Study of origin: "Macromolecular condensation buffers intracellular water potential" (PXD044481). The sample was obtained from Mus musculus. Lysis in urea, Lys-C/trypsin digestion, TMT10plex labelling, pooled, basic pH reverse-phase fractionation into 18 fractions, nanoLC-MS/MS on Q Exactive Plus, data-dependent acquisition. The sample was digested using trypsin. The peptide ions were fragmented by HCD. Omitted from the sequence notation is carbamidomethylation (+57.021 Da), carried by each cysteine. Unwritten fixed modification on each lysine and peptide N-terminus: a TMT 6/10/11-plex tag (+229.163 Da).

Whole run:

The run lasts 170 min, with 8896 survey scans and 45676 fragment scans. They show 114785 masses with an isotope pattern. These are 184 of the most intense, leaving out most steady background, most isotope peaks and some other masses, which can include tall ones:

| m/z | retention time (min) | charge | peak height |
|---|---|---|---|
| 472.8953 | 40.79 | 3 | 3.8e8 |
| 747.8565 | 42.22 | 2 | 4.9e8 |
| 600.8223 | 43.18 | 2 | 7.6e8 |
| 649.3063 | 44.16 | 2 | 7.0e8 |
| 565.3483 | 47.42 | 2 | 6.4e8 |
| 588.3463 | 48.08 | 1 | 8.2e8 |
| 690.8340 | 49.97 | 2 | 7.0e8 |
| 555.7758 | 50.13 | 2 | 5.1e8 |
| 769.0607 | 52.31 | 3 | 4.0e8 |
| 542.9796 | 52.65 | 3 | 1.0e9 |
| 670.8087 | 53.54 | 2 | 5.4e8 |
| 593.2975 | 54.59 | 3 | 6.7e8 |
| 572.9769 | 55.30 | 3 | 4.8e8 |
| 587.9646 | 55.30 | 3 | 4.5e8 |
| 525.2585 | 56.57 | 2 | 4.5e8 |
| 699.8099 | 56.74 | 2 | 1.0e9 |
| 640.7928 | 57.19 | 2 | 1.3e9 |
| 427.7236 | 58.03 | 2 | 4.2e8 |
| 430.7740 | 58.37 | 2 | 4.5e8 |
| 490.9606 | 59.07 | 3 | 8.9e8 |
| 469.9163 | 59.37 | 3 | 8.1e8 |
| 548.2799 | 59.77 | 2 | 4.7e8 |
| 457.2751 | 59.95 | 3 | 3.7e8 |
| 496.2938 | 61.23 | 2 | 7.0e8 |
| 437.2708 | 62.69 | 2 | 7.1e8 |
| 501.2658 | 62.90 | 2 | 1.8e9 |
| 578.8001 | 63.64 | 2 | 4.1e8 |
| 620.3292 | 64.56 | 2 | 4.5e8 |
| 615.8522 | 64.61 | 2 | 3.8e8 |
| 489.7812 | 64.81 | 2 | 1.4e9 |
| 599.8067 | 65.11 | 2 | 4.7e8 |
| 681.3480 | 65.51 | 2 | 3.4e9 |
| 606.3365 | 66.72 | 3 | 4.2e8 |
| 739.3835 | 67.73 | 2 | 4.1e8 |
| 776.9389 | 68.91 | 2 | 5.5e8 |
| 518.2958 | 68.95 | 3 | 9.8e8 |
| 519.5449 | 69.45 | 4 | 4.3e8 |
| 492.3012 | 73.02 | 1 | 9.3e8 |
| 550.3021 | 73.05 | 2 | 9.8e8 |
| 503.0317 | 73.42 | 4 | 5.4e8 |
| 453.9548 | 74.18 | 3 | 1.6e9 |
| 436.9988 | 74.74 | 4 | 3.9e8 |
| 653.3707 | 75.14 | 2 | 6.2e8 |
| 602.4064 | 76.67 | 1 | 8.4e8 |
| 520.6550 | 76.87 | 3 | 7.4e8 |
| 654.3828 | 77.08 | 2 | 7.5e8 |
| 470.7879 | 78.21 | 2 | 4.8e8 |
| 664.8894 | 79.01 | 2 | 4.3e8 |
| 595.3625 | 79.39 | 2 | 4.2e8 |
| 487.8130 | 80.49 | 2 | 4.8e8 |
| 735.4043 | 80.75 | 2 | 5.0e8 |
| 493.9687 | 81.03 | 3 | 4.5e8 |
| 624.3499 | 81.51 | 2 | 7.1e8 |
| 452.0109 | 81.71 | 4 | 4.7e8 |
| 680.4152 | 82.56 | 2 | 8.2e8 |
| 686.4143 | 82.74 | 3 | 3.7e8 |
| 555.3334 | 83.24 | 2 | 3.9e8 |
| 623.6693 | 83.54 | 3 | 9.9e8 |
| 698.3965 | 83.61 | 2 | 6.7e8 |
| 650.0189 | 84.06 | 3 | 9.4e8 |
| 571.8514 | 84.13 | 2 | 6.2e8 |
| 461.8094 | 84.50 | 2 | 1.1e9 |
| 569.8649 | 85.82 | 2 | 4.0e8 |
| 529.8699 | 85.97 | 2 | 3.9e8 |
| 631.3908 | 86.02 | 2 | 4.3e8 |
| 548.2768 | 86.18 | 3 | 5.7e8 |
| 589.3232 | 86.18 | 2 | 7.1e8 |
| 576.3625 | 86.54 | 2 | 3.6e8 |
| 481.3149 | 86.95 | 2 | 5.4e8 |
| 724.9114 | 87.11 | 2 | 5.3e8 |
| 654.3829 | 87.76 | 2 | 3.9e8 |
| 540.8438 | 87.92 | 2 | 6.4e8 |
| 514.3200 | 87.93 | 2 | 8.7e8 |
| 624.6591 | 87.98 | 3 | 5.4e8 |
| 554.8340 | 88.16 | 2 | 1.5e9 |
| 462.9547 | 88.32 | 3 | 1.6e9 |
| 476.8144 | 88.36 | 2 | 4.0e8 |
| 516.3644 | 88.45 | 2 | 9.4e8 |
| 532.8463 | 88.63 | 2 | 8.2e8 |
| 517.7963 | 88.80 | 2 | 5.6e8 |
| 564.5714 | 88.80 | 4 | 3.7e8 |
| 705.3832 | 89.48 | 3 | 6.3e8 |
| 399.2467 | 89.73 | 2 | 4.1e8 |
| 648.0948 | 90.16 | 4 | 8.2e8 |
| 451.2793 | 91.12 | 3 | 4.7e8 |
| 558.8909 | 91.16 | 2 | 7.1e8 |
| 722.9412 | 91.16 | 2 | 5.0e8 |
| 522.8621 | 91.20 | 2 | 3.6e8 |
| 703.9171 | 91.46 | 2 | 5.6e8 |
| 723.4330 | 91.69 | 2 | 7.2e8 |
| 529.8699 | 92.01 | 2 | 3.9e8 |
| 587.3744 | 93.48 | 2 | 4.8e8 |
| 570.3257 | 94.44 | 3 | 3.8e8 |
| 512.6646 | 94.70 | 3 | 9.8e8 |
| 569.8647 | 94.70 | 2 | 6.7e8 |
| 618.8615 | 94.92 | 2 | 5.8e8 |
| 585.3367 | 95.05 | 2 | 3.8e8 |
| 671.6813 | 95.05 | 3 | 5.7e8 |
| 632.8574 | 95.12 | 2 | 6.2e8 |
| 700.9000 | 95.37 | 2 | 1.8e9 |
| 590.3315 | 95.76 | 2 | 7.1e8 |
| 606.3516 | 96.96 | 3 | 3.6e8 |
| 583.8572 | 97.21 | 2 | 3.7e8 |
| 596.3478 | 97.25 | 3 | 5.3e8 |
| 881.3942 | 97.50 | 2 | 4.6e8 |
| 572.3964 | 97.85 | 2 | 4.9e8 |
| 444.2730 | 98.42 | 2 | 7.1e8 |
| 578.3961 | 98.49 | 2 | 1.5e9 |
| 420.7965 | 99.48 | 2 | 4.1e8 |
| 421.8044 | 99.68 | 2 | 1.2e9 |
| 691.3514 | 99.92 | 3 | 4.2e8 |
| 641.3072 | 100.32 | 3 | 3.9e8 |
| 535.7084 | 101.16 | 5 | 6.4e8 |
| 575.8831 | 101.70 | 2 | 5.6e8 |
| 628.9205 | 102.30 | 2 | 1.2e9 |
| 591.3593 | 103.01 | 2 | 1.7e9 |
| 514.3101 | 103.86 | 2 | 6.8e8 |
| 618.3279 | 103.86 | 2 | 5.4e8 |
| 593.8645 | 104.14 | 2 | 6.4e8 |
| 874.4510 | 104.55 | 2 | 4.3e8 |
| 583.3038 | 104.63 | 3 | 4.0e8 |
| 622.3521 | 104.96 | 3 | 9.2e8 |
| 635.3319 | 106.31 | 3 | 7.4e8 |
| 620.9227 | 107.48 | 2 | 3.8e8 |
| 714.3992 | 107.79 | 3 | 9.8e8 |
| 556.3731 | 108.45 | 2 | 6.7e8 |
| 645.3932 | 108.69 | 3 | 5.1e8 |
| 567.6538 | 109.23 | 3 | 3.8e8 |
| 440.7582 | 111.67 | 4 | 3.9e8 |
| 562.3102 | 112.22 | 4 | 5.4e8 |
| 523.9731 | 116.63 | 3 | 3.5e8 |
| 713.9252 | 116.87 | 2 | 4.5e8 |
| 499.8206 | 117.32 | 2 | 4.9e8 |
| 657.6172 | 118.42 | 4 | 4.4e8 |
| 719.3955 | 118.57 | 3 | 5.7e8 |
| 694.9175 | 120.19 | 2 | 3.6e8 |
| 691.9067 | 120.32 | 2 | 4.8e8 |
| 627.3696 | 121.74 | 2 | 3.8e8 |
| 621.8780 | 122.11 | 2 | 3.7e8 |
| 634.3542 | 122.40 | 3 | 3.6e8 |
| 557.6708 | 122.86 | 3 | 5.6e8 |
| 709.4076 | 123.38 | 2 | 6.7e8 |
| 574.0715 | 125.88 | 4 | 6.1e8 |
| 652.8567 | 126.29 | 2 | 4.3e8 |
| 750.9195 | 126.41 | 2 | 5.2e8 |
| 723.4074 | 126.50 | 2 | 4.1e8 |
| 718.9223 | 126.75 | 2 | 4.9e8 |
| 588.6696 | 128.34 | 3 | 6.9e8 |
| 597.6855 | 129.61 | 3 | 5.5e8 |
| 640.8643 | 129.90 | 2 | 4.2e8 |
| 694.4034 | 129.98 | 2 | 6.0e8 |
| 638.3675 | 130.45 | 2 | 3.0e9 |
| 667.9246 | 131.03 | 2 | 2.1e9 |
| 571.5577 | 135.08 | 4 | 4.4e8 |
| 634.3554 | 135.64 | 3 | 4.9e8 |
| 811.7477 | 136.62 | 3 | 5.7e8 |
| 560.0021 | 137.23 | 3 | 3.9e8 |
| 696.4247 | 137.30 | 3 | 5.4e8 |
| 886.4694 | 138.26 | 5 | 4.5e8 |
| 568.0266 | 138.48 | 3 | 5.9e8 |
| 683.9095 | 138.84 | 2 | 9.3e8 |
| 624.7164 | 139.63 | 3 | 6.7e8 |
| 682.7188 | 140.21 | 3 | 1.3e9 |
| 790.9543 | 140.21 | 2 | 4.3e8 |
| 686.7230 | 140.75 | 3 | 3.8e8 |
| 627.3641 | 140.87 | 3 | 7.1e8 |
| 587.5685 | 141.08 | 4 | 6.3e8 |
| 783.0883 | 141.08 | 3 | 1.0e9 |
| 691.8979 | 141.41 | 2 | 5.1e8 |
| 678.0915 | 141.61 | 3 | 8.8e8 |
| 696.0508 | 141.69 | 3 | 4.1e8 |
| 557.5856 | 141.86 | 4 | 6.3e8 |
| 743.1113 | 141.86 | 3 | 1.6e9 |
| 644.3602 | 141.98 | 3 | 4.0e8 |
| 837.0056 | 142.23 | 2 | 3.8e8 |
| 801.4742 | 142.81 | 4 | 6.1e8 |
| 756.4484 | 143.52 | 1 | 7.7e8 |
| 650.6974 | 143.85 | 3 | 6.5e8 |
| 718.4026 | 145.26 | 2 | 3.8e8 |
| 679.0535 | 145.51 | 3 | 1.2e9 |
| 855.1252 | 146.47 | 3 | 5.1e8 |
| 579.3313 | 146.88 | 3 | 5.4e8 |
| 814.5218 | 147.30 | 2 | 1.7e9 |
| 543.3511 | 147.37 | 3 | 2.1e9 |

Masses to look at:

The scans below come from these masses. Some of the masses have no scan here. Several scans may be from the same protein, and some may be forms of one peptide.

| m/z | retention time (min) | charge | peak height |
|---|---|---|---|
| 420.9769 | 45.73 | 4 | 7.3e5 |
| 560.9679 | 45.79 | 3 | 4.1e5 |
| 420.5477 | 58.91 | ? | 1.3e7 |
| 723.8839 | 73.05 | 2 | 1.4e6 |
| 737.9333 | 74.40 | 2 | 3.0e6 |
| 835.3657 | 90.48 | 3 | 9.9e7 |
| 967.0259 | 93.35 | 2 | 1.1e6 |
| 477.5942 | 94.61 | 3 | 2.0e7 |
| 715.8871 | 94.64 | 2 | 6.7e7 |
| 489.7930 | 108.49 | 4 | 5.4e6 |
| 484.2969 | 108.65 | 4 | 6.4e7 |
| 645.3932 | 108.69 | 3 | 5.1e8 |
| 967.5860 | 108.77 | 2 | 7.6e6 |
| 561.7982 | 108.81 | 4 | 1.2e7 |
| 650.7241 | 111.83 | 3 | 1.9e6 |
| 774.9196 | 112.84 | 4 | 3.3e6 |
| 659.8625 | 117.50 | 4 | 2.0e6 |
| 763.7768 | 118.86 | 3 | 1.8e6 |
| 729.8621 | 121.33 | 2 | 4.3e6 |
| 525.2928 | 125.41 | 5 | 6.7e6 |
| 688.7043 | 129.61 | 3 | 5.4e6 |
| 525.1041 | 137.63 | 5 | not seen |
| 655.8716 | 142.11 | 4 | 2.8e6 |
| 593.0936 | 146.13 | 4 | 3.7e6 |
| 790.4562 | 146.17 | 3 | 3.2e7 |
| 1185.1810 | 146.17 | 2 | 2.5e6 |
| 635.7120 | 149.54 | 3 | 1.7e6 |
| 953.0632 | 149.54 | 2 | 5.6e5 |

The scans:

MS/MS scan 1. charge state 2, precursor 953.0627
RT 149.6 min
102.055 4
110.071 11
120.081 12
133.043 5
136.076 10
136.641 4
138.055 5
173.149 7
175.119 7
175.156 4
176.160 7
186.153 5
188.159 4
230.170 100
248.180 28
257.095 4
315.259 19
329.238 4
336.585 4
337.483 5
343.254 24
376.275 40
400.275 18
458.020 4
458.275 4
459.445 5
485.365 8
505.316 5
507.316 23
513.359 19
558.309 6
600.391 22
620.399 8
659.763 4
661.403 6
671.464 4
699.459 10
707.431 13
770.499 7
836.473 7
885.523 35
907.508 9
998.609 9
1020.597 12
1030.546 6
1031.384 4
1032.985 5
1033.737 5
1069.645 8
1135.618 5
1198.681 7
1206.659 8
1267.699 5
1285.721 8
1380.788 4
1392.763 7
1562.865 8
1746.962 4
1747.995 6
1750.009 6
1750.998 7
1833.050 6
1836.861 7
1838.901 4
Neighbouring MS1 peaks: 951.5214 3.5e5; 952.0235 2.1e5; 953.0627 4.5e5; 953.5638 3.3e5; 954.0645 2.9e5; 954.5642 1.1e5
Proposed sequence: IGLSVADLAESIMK, 99%
From: L-lactate dehydrogenase A chain (Ldha, P06151)
Assignments:
mz,ion
102.055,imm(E)
230.170,whole tag
315.259,a1
343.254,b1
376.275,y1
400.275,b2
485.365,a3
507.316,y2
513.359,b3
600.391,b4
620.399,y3
671.464,a5
699.459,b5
707.431,y4
770.499,b6
836.473,y5
885.523,b7
907.508,y6
998.609,b8
1020.597,y7
1069.645,b9
1135.618,y8
1198.681,b10
1206.659,y9
1267.699,b11-H2O
1285.721,b11
1380.788,b12-H2O
1392.763,y11
1562.865,y13

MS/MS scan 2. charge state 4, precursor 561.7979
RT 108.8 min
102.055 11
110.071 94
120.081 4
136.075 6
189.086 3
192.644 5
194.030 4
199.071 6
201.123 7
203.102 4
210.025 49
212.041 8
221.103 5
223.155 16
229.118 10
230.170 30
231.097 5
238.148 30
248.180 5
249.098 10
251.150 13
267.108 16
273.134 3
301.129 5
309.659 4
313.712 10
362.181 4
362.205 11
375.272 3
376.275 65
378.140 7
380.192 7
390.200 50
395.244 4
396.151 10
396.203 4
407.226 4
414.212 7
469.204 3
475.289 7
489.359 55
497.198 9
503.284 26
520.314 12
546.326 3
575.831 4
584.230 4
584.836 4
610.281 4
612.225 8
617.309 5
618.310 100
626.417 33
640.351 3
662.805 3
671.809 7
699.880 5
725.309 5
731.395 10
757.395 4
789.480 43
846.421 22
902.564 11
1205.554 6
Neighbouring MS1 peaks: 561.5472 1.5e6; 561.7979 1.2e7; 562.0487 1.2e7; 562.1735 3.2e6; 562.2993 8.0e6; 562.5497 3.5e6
Proposed sequence: CIDLDTEEHIYHLK, 99%
From: Oxysterol-binding protein-related protein 3 (Osbpl3, Q9DBS9)
Assignments:
mz,ion
102.055,imm(E)
110.071,imm(H)
136.075,imm(Y)
201.123,int(ID-CO)
203.102,int(TE-CO)
223.155,int(HI-CO)
229.118,int(ID)
230.170,whole tag
231.097,int(TE)
249.098,int(EH-H2O)
251.150,int(HI)
267.108,int(EH)
273.134,int(YH-CO)
301.129,int(YH)
313.712,y3 2+
362.181,int(EHI-H2O)
362.205,a1
376.275,y1
378.140,int(EEH-H2O)
380.192,int(EHI)
390.200,b1
395.244,y4 2+
396.151,int(EEH)
414.212,int(HIY)
475.289,a2
489.359,y2
497.198,int(TEEH)
503.284,b2
520.314,y6 2+
575.831,y7-H2O 2+
584.836,y7 2+
618.310,b3
626.417,y3
640.351,y8-H2O 2+
662.805,b9-H2O 2+
671.809,b9 2+
699.880,y9 2+
731.395,b4
757.395,y10 2+
789.480,y4
846.421,b5
902.564,y5
1205.554,b8

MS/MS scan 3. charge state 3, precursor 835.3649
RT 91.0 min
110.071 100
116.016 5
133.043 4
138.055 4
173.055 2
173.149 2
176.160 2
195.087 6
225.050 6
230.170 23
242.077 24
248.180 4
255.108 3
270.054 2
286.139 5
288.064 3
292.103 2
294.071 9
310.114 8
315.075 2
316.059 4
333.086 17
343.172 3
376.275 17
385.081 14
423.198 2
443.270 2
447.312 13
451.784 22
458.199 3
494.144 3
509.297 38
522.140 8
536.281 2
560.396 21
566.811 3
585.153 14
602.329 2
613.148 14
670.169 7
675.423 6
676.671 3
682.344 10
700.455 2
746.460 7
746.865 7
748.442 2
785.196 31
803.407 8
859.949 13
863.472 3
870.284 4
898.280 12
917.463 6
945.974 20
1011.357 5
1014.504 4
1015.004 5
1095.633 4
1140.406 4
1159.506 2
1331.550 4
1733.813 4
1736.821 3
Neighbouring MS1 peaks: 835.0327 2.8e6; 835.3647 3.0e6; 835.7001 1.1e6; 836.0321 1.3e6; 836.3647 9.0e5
Proposed sequence: no reliable match

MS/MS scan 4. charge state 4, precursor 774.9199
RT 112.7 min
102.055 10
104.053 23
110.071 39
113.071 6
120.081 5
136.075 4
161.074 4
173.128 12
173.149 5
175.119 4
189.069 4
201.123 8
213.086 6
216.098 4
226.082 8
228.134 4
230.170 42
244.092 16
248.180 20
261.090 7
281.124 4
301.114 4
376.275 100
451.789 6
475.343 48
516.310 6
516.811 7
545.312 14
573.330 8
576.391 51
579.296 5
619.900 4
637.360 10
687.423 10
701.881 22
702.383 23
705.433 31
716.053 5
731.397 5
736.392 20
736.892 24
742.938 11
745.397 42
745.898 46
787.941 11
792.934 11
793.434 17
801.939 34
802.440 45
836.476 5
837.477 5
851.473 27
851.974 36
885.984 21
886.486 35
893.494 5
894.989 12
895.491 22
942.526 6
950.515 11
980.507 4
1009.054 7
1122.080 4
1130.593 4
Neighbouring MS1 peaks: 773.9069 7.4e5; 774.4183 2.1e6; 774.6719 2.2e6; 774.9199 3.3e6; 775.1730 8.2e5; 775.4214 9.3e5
Proposed sequence: SLDKENQESLVSLNEGGMETVK selected as M+2, 90% / SLDKENQESLVSLN(+0.98)EGGMETVK selected as M+1, 5%
Either deamidation, or the instrument picked a heavier isotope.
From: Nestin (Nes, Q6P5H2)
Assignments (best match):
mz,ion
102.055,imm(E)
104.053,imm(M)
161.074,int(GM-CO)
173.128,int(SL-CO)
189.069,int(GM)
201.123,int(SL)
216.098,int(EN-CO)
226.082,int(EN-H2O)
228.134,int(LN)
230.170,whole tag
244.092,int(EN)
261.090,int(ME)
301.114,int(NEG)
376.275,y1
451.789,b4 2+
475.343,y2
516.310,b5 2+
516.811,b5 2+ isotope
545.312,b3
573.330,b6 2+
576.391,y3
637.360,b7 2+
687.423,y4-H2O
701.881,b8 2+
702.383,b8 2+ isotope
705.433,y4
736.392,b9-H2O 2+
736.892,b9-H2O 2+ isotope
745.397,b9 2+
745.898,b9 2+ isotope
792.934,b10-H2O 2+
793.434,b10-H2O 2+ isotope
801.939,b10 2+
802.440,b10 2+ isotope
836.476,y5
837.477,y5 isotope
851.473,b11 2+
851.974,b11 2+ isotope
885.984,b12-H2O 2+
886.486,b12-H2O 2+ isotope
893.494,y6
894.989,b12 2+
895.491,b12 2+ isotope
942.526,b13-H2O 2+
950.515,y7

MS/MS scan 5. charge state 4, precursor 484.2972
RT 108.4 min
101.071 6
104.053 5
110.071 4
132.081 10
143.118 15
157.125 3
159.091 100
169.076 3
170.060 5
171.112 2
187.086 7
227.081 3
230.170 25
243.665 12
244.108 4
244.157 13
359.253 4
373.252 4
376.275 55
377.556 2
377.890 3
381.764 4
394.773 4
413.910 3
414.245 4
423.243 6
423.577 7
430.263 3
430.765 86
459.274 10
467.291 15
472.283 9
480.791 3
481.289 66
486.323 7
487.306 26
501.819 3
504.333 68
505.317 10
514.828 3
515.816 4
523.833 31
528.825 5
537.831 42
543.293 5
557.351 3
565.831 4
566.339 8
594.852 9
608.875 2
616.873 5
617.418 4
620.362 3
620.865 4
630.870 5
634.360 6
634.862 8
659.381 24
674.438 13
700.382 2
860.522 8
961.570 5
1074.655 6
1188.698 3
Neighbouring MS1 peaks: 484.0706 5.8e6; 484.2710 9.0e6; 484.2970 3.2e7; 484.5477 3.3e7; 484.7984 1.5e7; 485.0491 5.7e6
Proposed sequence: KSADTLWGIQK, 99%
From: L-lactate dehydrogenase A chain (Ldha, P06151)
Assignments:
mz,ion
101.071,imm(Q)
143.118,int(GI-CO)
159.091,imm(W)
171.112,int(GI)
230.170,whole tag
244.108,int(WG)
244.157,y2-NH3 2+
359.253,y1-NH3
373.252,b3 2+
376.275,y1
430.765,b4 2+
472.283,b5-H2O 2+
481.289,b5 2+
486.323,y2-H2O
487.306,y6 2+
504.333,y2
528.825,b6-H2O 2+
537.831,b6 2+
617.418,y3
630.870,b7 2+
659.381,b8 2+
674.438,y4
860.522,b4
961.570,b5
1074.655,b6

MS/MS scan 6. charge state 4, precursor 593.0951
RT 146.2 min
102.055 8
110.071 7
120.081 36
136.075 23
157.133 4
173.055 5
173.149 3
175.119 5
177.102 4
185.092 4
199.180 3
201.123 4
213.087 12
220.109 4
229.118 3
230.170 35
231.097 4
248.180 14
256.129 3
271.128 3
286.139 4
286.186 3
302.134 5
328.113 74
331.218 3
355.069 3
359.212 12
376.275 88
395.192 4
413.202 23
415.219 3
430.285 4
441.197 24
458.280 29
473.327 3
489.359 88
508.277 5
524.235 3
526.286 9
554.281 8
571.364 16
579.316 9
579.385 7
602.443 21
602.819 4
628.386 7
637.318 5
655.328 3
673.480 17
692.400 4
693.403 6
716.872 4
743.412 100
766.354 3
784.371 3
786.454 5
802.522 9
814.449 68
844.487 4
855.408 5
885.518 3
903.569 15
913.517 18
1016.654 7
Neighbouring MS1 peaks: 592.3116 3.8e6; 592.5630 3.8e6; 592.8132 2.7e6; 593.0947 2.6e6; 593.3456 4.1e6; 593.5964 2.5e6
Proposed sequence: EVLGDAVPDDILTEAILK, 99%
From: HBS1-like protein (Hbs1l, Q69ZS7)
Assignments:
mz,ion
102.055,imm(E)
173.055,int(GD)
185.092,int(PD-CO)
201.123,int(DI-CO)
213.087,int(PD)
229.118,int(DI)
230.170,whole tag
231.097,int(TE)
286.139,int(LGD)
302.134,int(TEA)
328.113,int(PDD)
331.218,a1
359.212,b1
376.275,y1
415.219,int(LTEA)
430.285,a2
441.197,int(PDDI)
458.280,b2
489.359,y2
554.281,int(PDDIL)
571.364,b3
602.443,y3
628.386,b4
655.328,int(PDDILT)
673.480,y4
743.412,b5
786.454,a6
802.522,y5
814.449,b6
885.518,a7
903.569,y6
913.517,b7
1016.654,y7

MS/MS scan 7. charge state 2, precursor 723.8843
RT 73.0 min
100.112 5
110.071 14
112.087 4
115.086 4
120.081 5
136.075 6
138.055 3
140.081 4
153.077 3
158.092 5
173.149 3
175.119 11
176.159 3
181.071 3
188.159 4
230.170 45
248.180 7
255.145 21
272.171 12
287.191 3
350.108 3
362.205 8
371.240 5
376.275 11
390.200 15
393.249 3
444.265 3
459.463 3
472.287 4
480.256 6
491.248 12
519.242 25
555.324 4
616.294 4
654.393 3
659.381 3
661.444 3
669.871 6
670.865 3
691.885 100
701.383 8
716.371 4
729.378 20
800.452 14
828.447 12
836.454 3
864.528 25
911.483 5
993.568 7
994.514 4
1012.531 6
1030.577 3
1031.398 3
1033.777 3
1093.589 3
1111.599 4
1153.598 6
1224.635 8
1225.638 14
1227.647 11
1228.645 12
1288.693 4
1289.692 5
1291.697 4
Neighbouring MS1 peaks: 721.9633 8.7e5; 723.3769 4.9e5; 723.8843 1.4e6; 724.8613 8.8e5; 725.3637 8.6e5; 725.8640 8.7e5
Proposed sequence: CEPIVM(+15.99)TVPR, 99%
From: Coronin-1B (Coro1b, Q9WUM3)
Assignments:
mz,ion
112.087,imm(R-NH3)
158.092,y1-NH3
175.119,y1
230.170,whole tag
255.145,y2-NH3
272.171,y2
362.205,a1
371.240,y3
390.200,b1
472.287,y4
491.248,a2
519.242,b2
555.324,y5-CH4SO
616.294,b3
654.393,y6-CH4SO
691.885,precursor-CH4SO 2+
701.383,a4
729.378,b4
800.452,a5
828.447,b5
864.528,y8-CH4SO
911.483,b6-CH4SO
993.568,y9-CH4SO
1012.531,b7-CH4SO
1111.599,b8-CH4SO

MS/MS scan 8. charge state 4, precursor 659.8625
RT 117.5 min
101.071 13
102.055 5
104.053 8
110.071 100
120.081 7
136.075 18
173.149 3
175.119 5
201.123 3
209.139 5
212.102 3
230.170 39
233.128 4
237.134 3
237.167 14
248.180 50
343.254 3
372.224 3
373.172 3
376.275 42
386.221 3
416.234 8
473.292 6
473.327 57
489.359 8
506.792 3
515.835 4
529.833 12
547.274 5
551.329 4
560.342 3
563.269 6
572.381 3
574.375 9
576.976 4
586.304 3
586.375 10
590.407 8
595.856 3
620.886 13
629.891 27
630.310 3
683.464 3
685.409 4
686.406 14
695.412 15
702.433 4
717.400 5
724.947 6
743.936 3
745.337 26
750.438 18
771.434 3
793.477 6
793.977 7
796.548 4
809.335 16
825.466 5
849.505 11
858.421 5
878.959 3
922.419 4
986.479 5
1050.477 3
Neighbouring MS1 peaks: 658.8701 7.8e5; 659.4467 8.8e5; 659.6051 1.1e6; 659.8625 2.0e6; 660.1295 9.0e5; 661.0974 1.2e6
Proposed sequence: GEMM(+15.99)DLQHGSLFLKTPK selected as M+1, 40% / GEM(+15.99)MDLQHGSLFLKTPK selected as M+1, 35% / GEM(+15.99)MDLQ(+0.98)HGSLFLKTPK, 15%
From: L-lactate dehydrogenase A chain (Ldha, P06151)
Assignments (best match):
mz,ion
101.071,imm(Q)
102.055,imm(E)
104.053,imm(M)
110.071,imm(H)
120.081,imm(F)
230.170,whole tag
237.167,y2 2+
376.275,y1
416.234,b2
473.327,y2
547.274,b3
574.375,y3
630.310,b4-CH4SO
745.337,b5-CH4SO
809.335,b5
858.421,b6-CH4SO
922.419,b6
986.479,b7-CH4SO
1050.477,b7

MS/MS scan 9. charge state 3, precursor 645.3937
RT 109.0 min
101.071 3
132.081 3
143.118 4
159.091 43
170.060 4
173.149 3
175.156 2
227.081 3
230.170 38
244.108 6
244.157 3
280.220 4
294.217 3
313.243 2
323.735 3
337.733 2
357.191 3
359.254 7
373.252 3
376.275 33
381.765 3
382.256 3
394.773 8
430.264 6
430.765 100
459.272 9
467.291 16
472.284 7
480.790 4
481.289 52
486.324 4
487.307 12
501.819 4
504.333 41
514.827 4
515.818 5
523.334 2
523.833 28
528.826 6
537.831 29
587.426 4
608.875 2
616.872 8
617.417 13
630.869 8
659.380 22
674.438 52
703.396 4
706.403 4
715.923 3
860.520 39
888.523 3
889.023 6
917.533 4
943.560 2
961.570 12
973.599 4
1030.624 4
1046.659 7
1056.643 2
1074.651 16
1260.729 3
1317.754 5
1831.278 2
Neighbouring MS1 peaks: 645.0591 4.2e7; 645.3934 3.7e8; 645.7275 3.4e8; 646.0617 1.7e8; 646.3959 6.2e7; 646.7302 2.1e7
Same neutral mass as scan 5, at another charge. Shared peaks include that scan's b6 2+, b7 2+, b8 2+, y1, y2, y3, y4 and y6 2+.
Proposed sequence: KSADTLWGIQK, 99%
From: L-lactate dehydrogenase A chain (Ldha, P06151)
Assignments:
mz,ion
101.071,imm(Q)
159.091,imm(W)
230.170,whole tag
244.108,int(WG)
244.157,y2-NH3 2+
294.217,b1 2+
337.733,b2 2+
357.191,int(LWG)
373.252,b3 2+
376.275,y1
430.765,b4 2+
472.284,b5-H2O 2+
481.289,b5 2+
486.324,y2-H2O
487.307,y6 2+
504.333,y2
528.826,b6-H2O 2+
537.831,b6 2+
587.426,b1
617.417,y3
630.869,b7 2+
659.380,b8 2+
674.438,y4
715.923,b9 2+
860.520,b4
943.560,b5-H2O
961.570,b5
973.599,y6
1046.659,a6
1056.643,b6-H2O
1074.651,b6
1260.729,b7
1317.754,b8

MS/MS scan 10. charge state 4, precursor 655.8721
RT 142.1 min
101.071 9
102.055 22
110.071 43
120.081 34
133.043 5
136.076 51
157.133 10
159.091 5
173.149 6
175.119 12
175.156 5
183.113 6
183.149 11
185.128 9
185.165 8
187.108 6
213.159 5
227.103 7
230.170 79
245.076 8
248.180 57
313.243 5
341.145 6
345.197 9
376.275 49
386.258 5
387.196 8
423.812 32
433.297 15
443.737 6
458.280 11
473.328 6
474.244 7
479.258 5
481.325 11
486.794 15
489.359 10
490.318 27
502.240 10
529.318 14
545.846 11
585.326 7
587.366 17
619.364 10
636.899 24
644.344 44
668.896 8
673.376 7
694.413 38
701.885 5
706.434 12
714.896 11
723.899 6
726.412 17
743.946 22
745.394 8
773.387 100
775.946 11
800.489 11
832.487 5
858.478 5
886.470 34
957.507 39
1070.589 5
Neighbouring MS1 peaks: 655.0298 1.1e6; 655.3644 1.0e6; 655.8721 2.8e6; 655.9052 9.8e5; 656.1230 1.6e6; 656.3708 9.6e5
Proposed sequence: DLADELALVDVM(+15.99)EDKLK, 99%
From: L-lactate dehydrogenase A chain (Ldha, P06151)
Assignments:
mz,ion
102.055,imm(E)
230.170,whole tag
345.197,b1
376.275,y1
423.812,y3 2+
458.280,b2
481.325,y4 2+
489.359,y2
529.318,b3
545.846,y5 2+
587.366,y6-CH4SO 2+
619.364,y6 2+
636.899,y7-CH4SO 2+
644.344,b4
668.896,y7 2+
694.413,y8-CH4SO 2+
726.412,y8 2+
743.946,y9-CH4SO 2+
745.394,a5
773.387,b5
775.946,y9 2+
800.489,y10-CH4SO 2+
832.487,y10 2+
858.478,a6
886.470,b6
957.507,b7
1070.589,b8

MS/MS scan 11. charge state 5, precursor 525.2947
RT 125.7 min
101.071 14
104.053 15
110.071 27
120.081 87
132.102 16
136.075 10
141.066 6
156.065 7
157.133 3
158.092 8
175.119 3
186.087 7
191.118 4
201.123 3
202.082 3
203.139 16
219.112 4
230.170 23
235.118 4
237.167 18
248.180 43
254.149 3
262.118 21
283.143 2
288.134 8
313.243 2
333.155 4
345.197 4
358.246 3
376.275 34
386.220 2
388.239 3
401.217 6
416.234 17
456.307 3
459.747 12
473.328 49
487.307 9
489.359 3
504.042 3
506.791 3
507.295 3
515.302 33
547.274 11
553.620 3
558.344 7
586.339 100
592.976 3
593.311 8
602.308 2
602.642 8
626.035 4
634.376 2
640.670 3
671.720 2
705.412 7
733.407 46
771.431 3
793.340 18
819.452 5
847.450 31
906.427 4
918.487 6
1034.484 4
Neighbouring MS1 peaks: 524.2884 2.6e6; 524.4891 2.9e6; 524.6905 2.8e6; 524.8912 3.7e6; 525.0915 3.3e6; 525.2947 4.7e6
Proposed sequence: GEMMDLQHGSLFLKTPK selected as M+3, 40% / GEMMDLQ(+0.98)HGSLFLKTPK selected as M+2, 20%
Either deamidation, or the instrument picked a heavier isotope.
From: L-lactate dehydrogenase A chain (Ldha, P06151), if the peptide is right
Assignments (best match):
mz,ion
101.071,imm(Q)
104.053,imm(M)
110.071,imm(H)
120.081,imm(F)
230.170,whole tag
237.167,y2 2+
376.275,y1
388.239,a2
416.234,b2
473.328,y2
547.274,b3
793.340,b5
906.427,b6
1034.484,b7

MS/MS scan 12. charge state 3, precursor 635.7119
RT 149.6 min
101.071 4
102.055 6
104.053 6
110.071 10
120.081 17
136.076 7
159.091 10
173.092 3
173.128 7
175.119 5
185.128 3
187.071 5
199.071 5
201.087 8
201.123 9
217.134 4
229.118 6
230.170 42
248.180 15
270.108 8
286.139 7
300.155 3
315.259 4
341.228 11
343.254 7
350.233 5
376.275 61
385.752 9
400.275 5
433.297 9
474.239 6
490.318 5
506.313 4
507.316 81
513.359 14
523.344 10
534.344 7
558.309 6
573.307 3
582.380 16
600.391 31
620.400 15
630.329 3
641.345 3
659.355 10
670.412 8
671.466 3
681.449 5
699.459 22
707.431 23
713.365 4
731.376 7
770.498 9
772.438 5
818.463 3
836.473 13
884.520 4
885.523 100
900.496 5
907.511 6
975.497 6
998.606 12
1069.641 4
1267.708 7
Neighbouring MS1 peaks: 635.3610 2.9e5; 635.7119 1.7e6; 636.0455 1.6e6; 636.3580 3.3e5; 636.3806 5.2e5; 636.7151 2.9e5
The same neutral mass as scan 1, in a different charge state and at about the same time. Shared peaks include that scan's b8, b9, y1, y2, y3, y4, y5 and y6.
Proposed sequence: IGLSVADLAESIMK, 90%
From: L-lactate dehydrogenase A chain (Ldha, P06151)
Assignments:
mz,ion
102.055,imm(E)
104.053,imm(M)
173.092,int(AE-CO)
173.128,int(LS-CO)
185.128,int(LA)
187.071,int(AD)
201.087,int(AE)
201.123,int(LS)
229.118,int(DL)
230.170,whole tag
286.139,int(VAD)
300.155,int(ADL)
315.259,a1
343.254,b1
376.275,y1
400.275,b2
507.316,y2
513.359,b3
582.380,b4-H2O
600.391,b4
620.400,y3
671.466,a5
681.449,b5-H2O
699.459,b5
707.431,y4
770.498,b6
818.463,y5-H2O
836.473,y5
885.523,b7
907.511,y6
998.606,b8
1069.641,b9
1267.708,b11-H2O

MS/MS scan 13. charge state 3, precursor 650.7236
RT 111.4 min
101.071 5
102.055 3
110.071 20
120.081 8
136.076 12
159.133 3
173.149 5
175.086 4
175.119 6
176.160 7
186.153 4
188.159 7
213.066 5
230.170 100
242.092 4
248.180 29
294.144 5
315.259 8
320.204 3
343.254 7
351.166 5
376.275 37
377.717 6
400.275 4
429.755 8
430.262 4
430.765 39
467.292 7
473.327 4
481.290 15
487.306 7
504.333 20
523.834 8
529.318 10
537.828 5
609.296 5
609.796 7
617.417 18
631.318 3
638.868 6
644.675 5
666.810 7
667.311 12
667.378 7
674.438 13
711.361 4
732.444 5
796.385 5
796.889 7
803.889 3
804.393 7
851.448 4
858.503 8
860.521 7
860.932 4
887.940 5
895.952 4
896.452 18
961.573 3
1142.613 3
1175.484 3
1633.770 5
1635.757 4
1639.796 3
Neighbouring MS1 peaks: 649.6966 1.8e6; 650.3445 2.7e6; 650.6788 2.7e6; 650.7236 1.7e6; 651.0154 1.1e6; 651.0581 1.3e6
Against scan 5, the neutral mass is about 15.99 Da heavier. Recurring here: scan 5's b4 2+, b5, b5 2+, b6 2+, y1, y2, y3 and y4. Shifted by that mass, divided by the ion's charge: scan 5's b7 2+ to 638.868, b8 2+ to 667.378.
Proposed sequence: KSADTLW(+15.99)GIQK, 90%
From: L-lactate dehydrogenase A chain (Ldha, P06151)
Assignments:
mz,ion
101.071,imm(Q)
230.170,whole tag
376.275,y1
430.765,b4 2+
481.290,b5 2+
487.306,y2-NH3
504.333,y2
529.318,b6-NH3 2+
537.828,b6 2+
617.417,y3
638.868,b7 2+
667.378,b8 2+
674.438,y4
860.521,b4
961.573,b5

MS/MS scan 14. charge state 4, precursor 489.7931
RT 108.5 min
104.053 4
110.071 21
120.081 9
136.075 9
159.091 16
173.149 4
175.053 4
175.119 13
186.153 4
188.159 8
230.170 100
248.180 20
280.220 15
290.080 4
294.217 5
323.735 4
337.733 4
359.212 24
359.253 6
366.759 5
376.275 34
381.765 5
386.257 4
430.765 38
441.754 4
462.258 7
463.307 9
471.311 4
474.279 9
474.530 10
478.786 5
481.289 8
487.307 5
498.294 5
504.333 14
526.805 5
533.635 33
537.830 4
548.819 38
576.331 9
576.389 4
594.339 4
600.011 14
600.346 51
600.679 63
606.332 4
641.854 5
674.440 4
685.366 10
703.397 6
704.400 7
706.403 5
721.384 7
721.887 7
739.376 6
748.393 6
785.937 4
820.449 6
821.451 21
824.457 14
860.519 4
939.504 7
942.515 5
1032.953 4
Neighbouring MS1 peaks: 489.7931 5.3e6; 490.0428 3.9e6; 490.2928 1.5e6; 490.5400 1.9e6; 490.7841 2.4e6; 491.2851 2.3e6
Proposed sequence: none found

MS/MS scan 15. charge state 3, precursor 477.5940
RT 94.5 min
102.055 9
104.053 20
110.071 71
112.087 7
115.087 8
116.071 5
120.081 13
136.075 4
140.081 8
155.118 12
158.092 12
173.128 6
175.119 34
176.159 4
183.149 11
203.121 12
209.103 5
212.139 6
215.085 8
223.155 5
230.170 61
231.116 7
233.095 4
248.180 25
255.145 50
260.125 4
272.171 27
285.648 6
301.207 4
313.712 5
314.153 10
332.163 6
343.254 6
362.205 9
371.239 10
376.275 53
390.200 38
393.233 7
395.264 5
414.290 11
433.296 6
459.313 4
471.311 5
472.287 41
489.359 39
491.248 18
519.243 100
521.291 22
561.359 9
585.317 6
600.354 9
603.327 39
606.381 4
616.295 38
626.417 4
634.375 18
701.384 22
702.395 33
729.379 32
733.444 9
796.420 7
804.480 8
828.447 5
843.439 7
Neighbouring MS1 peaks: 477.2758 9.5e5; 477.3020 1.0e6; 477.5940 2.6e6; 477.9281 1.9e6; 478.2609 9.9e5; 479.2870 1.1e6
Relative to scan 7, the neutral mass is about 15.99 Da lighter. Recurring here: that scan's b2, b3, b4, b5, y1, y2, y3 and y4.
Proposed sequence: CEPIVMTVPR, 99%
From: Coronin-1B (Coro1b, Q9WUM3)
Assignments:
mz,ion
102.055,imm(E)
104.053,imm(M)
112.087,imm(R-NH3)
158.092,y1-NH3
175.119,y1
203.121,int(VM-CO)
215.085,int(MT-H2O)
230.170,whole tag
231.116,int(VM)
233.095,int(MT)
255.145,y2-NH3
272.171,y2
314.153,int(VMT-H2O)
332.163,int(VMT)
362.205,a1
371.239,y3
390.200,b1
472.287,y4
491.248,a2
519.243,b2
521.291,y9 2+
585.317,y5-H2O
603.327,y5
616.295,b3
701.384,a4
702.395,y6
729.379,b4
828.447,b5

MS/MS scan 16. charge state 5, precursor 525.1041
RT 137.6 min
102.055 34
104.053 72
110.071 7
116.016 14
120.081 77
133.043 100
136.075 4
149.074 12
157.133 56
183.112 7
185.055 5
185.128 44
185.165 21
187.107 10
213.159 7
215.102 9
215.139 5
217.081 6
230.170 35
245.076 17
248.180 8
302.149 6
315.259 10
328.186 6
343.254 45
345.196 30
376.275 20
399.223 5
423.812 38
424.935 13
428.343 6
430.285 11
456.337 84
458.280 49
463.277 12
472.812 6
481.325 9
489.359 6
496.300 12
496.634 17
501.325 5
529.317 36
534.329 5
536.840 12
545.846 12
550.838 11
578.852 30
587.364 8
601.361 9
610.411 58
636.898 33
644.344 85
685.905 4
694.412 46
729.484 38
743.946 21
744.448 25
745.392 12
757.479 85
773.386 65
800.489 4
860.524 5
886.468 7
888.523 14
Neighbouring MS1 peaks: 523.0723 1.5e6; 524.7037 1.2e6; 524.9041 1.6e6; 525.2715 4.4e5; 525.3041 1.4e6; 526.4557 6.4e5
Proposed sequence: DLADELALVDVM(+15.99)EDKLK selected as M+1, 90%
From: L-lactate dehydrogenase A chain (Ldha, P06151)
Assignments:
mz,ion
102.055,imm(E)
104.053,imm(M)
230.170,whole tag
328.186,int(LVD)
345.196,b1
376.275,y1
399.223,int(ALVD)
423.812,y3 2+
430.285,a2
458.280,b2
472.812,y4-NH3 2+
481.325,y4 2+
489.359,y2
501.325,a3
529.317,b3
536.840,y5-H2O 2+
545.846,y5 2+
644.344,b4
745.392,a5
773.386,b5
886.468,b6

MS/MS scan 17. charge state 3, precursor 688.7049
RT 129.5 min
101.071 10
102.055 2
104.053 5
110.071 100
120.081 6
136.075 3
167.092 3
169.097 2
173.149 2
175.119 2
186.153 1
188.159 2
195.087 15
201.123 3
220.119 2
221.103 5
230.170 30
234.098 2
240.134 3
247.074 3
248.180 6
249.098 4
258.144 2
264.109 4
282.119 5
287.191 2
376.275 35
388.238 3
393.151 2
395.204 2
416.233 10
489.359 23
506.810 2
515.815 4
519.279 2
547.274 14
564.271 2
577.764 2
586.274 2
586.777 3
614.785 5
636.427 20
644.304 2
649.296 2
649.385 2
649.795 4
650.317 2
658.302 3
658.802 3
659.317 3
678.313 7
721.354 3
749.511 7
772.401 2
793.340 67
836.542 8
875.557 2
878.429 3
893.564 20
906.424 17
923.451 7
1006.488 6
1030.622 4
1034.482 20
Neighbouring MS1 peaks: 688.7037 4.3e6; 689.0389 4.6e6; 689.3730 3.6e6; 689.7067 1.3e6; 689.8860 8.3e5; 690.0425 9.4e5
Proposed sequence: GEMMDLQHGSLFLK, 99%
From: L-lactate dehydrogenase A chain (Ldha, P06151)
Assignments:
mz,ion
101.071,imm(Q)
102.055,imm(E)
104.053,imm(M)
110.071,imm(H)
120.081,imm(F)
167.092,int(HG-CO)
195.087,int(HG)
201.123,int(SL)
230.170,whole tag
240.134,int(GSL-H2O)
247.074,int(MD)
258.144,int(GSL)
264.109,int(HGS-H2O)
282.119,int(HGS)
287.191,b1
376.275,y1
388.238,a2
395.204,int(HGSL)
416.233,b2
489.359,y2
506.810,y7-H2O 2+
515.815,y7 2+
519.279,a3
547.274,b3
577.764,b8-NH3 2+
586.274,b8 2+
586.777,b8 2+ isotope
614.785,b9 2+
636.427,y3
649.296,b10-H2O 2+
650.317,a4
658.302,b10 2+
658.802,b10 2+ isotope
678.313,b4
749.511,y4
793.340,b5
836.542,y5
875.557,y6-H2O
878.429,a6
893.564,y6
906.424,b6
1006.488,a7
1030.622,y7
1034.482,b7

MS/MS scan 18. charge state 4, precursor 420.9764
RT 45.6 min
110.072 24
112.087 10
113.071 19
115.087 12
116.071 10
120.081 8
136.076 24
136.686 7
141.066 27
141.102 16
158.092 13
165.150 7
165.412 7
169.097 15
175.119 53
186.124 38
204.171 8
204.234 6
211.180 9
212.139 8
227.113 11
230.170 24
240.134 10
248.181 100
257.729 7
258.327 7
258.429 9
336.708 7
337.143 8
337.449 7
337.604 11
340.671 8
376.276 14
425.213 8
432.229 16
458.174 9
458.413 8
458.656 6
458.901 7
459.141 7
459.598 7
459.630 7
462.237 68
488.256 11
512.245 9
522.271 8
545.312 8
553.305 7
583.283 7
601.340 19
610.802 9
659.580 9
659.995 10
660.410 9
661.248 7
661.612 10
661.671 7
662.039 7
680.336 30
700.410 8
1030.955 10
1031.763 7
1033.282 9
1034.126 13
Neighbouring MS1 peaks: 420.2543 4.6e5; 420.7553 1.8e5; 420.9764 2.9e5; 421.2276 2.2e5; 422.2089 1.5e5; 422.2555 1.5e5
Proposed sequence: NVLSDSRPASYSR, 99%
From: Coronin-1B (Coro1b, Q9WUM3)
Assignments:
mz,ion
112.087,imm(R-NH3)
136.076,imm(Y)
158.092,y1-NH3
175.119,y1
230.170,whole tag
340.671,y6 2+
425.213,y3
462.237,y8 2+
512.245,y4
583.283,y5
610.802,y11-H2O 2+
680.336,y6

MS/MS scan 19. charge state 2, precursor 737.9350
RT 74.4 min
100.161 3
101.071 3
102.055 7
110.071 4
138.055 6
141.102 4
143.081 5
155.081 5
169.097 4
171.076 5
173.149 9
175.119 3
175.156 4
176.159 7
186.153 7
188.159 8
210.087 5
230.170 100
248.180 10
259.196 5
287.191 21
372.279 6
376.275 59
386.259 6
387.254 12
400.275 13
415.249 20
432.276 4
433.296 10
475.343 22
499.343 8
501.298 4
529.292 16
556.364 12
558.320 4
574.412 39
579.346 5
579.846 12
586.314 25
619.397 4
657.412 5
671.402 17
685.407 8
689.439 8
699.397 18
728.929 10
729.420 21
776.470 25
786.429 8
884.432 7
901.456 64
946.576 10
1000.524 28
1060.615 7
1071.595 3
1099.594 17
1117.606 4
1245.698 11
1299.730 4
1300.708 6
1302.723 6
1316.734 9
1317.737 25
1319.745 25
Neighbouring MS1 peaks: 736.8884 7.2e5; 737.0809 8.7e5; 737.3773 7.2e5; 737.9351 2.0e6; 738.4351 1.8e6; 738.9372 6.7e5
Proposed sequence: GQNGISDVVK, 99%
From: L-lactate dehydrogenase A chain (Ldha, P06151)
Assignments:
mz,ion
101.071,imm(Q)
230.170,whole tag
259.196,a1
287.191,b1
376.275,y1
387.254,a2
415.249,b2
475.343,y2
501.298,a3
529.292,b3
558.320,a4
574.412,y3
586.314,b4
671.402,a5
689.439,y4
699.397,b5
728.929,precursor-H2O 2+
729.420,precursor-NH3 2+
776.470,y5
786.429,b6
884.432,b7-NH3
901.456,b7
946.576,y7
1000.524,b8
1060.615,y8
1071.595,a9
1099.594,b9

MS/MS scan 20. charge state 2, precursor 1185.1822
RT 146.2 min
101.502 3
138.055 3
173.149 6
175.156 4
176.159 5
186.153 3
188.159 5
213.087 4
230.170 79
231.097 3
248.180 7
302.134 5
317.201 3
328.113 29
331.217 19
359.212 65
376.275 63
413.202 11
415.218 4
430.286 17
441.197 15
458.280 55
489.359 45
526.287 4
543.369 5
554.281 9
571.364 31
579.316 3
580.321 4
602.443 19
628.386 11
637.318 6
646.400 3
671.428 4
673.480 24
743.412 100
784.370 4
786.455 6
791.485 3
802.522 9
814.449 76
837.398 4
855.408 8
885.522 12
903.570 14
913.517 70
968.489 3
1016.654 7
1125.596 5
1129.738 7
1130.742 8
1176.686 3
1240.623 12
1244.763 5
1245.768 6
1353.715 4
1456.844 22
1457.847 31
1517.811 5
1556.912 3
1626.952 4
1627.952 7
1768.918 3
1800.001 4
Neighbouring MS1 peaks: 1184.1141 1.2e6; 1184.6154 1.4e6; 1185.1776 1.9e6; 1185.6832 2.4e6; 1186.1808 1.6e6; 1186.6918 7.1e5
The same neutral mass as scan 6, at another charge and at about the same time. Shared peaks include that scan's b7, y1, y2, y3, y4, y5, y6 and y7.
Proposed sequence: EVLGDAVPDDILTEAILK, 99%
From: HBS1-like protein (Hbs1l, Q69ZS7)
Assignments:
mz,ion
213.087,int(PD)
230.170,whole tag
231.097,int(TE)
302.134,int(TEA)
328.113,int(PDD)
331.217,a1
359.212,b1
376.275,y1
415.218,int(LTEA)
430.286,a2
441.197,int(PDDI)
458.280,b2
489.359,y2
543.369,a3
554.281,int(PDDIL)
571.364,b3
602.443,y3
628.386,b4
673.480,y4
743.412,b5
786.455,a6
802.522,y5
814.449,b6
885.522,a7
903.570,y6
913.517,b7
1016.654,y7
1125.596,b9
1129.738,y8
1130.742,y8 isotope
1240.623,b10
1244.763,y9
1245.768,y9 isotope
1353.715,b11
1456.844,y11
1457.847,y11 isotope
1626.952,y13
1627.952,y13 isotope

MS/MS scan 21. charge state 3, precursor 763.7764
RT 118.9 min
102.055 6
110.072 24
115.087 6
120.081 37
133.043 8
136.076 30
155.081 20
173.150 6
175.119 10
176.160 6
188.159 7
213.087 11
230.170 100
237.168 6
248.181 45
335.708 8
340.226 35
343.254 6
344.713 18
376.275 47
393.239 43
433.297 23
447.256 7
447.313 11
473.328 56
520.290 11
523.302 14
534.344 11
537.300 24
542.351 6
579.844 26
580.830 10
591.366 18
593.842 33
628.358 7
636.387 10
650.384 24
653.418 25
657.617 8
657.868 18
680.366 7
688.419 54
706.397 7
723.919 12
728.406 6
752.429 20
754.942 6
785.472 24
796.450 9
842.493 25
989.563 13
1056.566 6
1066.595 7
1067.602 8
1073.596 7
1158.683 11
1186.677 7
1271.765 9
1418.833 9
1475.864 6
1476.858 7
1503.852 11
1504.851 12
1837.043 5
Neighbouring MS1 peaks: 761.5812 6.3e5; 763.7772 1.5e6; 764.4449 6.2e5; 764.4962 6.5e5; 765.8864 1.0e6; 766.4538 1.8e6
Proposed sequence: GTTRPAPYIIFGPPGTGK selected as M+1, 99%
From: Putative helicase MOV-10 (Mov10, P23249)
Assignments:
mz,ion
120.081,imm(F)
136.076,imm(Y)
155.081,int(GP)
230.170,whole tag
335.708,y5-H2O 2+
344.713,y5 2+
376.275,y1
393.239,y6 2+
433.297,y2
447.256,b7-NH3 2+
534.344,y3
537.300,b8 2+
591.366,y4
593.842,b9 2+
628.358,b4-NH3
650.384,b10 2+
688.419,y5
723.919,b11 2+
752.429,b12 2+
785.472,y6
796.450,b6-NH3
842.493,y7
989.563,y8
1056.566,b8-NH3
1073.596,b8
1158.683,a9
1186.677,b9
1475.864,a12
1476.858,a12 isotope
1503.852,b12
1504.851,b12 isotope

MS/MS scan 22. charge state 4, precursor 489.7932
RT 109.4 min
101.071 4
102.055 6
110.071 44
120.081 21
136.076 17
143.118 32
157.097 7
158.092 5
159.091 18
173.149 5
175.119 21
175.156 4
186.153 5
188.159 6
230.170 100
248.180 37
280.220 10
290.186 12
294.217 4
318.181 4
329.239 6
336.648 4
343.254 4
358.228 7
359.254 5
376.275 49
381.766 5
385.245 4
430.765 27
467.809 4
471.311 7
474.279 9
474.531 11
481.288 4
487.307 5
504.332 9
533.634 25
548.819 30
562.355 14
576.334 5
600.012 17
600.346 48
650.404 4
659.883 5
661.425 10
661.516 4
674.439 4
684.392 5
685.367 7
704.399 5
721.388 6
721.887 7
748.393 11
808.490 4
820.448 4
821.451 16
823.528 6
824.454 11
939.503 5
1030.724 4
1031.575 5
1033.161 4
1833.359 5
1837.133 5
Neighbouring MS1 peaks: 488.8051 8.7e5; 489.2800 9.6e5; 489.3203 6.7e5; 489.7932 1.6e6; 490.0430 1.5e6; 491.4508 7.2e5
Relative to scan 5, the neutral mass is about 21.98 Da heavier. Recurring here: that scan's y1, y2, y4 and y6 2+. Moved by the same mass, divided by the ion's charge: scan 5's b6 2+ to 548.819.
Proposed sequence: KSADTLWGIQK, carrying a sodium ion in place of a proton (+21.982 Da) at an undetermined site, 90%
From: L-lactate dehydrogenase A chain (Ldha, P06151)
Assignments:
mz,ion
101.071,imm(Q)
159.091,imm(W)
230.170,whole tag
294.217,b1 2+
376.275,y1
430.765,y5 2+
487.307,y6 2+
504.332,y2
548.819,b6 2+
674.439,y4
685.367,y10 2+

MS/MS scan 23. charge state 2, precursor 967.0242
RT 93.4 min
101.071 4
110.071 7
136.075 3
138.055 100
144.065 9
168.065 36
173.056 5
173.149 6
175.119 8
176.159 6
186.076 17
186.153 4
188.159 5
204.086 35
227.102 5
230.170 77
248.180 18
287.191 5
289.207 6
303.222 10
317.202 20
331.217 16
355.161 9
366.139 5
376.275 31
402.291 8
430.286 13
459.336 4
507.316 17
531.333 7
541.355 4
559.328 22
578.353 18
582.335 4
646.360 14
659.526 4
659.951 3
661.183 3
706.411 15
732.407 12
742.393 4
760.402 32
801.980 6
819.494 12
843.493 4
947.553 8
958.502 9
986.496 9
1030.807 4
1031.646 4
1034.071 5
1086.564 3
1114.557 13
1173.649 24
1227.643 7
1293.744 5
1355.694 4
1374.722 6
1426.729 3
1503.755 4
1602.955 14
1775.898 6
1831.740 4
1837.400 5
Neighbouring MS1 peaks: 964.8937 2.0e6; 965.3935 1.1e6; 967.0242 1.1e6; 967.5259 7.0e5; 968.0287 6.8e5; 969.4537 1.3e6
Proposed sequence: SLESNPEQLQAMK, 99%
From: Putative helicase MOV-10 (Mov10, P23249)
Assignments:
mz,ion
101.071,imm(Q)
230.170,whole tag
289.207,a1
317.202,b1
355.161,int(PEQ)
376.275,y1
402.291,a2
430.286,b2
507.316,y2
531.333,a3
559.328,b3
578.353,y3
646.360,b4
706.411,y4
732.407,a5
742.393,b5-H2O
760.402,b5
819.494,y5
947.553,y6
958.502,a7
986.496,b7
1086.564,a8
1114.557,b8
1173.649,y8
1227.643,b9
1355.694,b10
1374.722,y10
1426.729,b11
1503.755,y11

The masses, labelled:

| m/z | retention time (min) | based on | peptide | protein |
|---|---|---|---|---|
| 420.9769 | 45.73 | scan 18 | NVLSDSRPASYSR | Coro1b |
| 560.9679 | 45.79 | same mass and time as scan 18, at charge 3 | NVLSDSRPASYSR | Coro1b |
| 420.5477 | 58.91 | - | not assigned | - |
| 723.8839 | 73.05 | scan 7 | CEPIVM(+15.99)TVPR | Coro1b |
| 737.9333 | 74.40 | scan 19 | GQNGISDVVK | Ldha |
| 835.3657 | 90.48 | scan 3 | not assigned | - |
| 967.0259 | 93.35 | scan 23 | SLESNPEQLQAMK | Mov10 |
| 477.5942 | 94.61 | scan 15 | CEPIVMTVPR | Coro1b |
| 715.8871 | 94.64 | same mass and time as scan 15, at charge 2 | CEPIVMTVPR | Coro1b |
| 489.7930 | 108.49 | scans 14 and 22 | KSADTLWGIQK with a sodium ion in place of a proton (+21.982 Da) (unlocalised) | Ldha |
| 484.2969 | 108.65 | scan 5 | KSADTLWGIQK | Ldha |
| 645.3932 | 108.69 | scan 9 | KSADTLWGIQK | Ldha |
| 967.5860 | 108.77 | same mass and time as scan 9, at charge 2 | KSADTLWGIQK | Ldha |
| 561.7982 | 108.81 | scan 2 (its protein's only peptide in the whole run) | CIDLDTEEHIYHLK | Osbpl3 (rests on one peptide) |
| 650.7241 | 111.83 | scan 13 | KSADTLW(+15.99)GIQK | Ldha |
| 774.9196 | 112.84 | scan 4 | SLDKENQESLVSLNEGGMETVK selected as M+2 | Nes |
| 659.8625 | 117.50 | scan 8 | GEMM(+15.99)DLQHGSLFLKTPK selected as M+1 (modification uncertain) | Ldha |
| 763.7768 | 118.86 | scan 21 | GTTRPAPYIIFGPPGTGK selected as M+1 | Mov10 |
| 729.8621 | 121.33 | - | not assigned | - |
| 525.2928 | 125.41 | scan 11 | GEMMDLQHGSLFLKTPK selected as M+3 (only a guess) | Ldha, if the peptide is right |
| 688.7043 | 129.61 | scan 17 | GEMMDLQHGSLFLK | Ldha |
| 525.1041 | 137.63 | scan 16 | DLADELALVDVM(+15.99)EDKLK selected as M+1 | Ldha |
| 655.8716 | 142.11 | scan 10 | DLADELALVDVM(+15.99)EDKLK | Ldha |
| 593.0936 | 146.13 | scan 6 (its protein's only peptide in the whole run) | EVLGDAVPDDILTEAILK | Hbs1l (rests on one peptide) |
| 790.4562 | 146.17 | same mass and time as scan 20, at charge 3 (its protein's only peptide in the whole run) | EVLGDAVPDDILTEAILK | Hbs1l (rests on one peptide) |
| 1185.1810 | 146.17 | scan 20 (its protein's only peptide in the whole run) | EVLGDAVPDDILTEAILK | Hbs1l (rests on one peptide) |
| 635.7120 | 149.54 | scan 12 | IGLSVADLAESIMK | Ldha |
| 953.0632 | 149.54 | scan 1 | IGLSVADLAESIMK | Ldha |

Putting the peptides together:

- Scans 1, 5, 8, 9, 10, 12, 13, 16, 17, 19 and 22: 6 peptides of L-lactate dehydrogenase A chain (Ldha, P06151). These scans cover residues 43-76, 252-265, 296-305 and 318-328 of its 332 residues. Scan 11 may belong here too.
- Scans 7, 15 and 18: 2 peptides of Coronin-1B (Coro1b, Q9WUM3). These scans cover residues 345-354 and 410-422 of its 484 residues.
- Scans 21 and 23: 2 peptides of Putative helicase MOV-10 (Mov10, P23249). These scans cover residues 497-509 and 514-531 of its 1004 residues.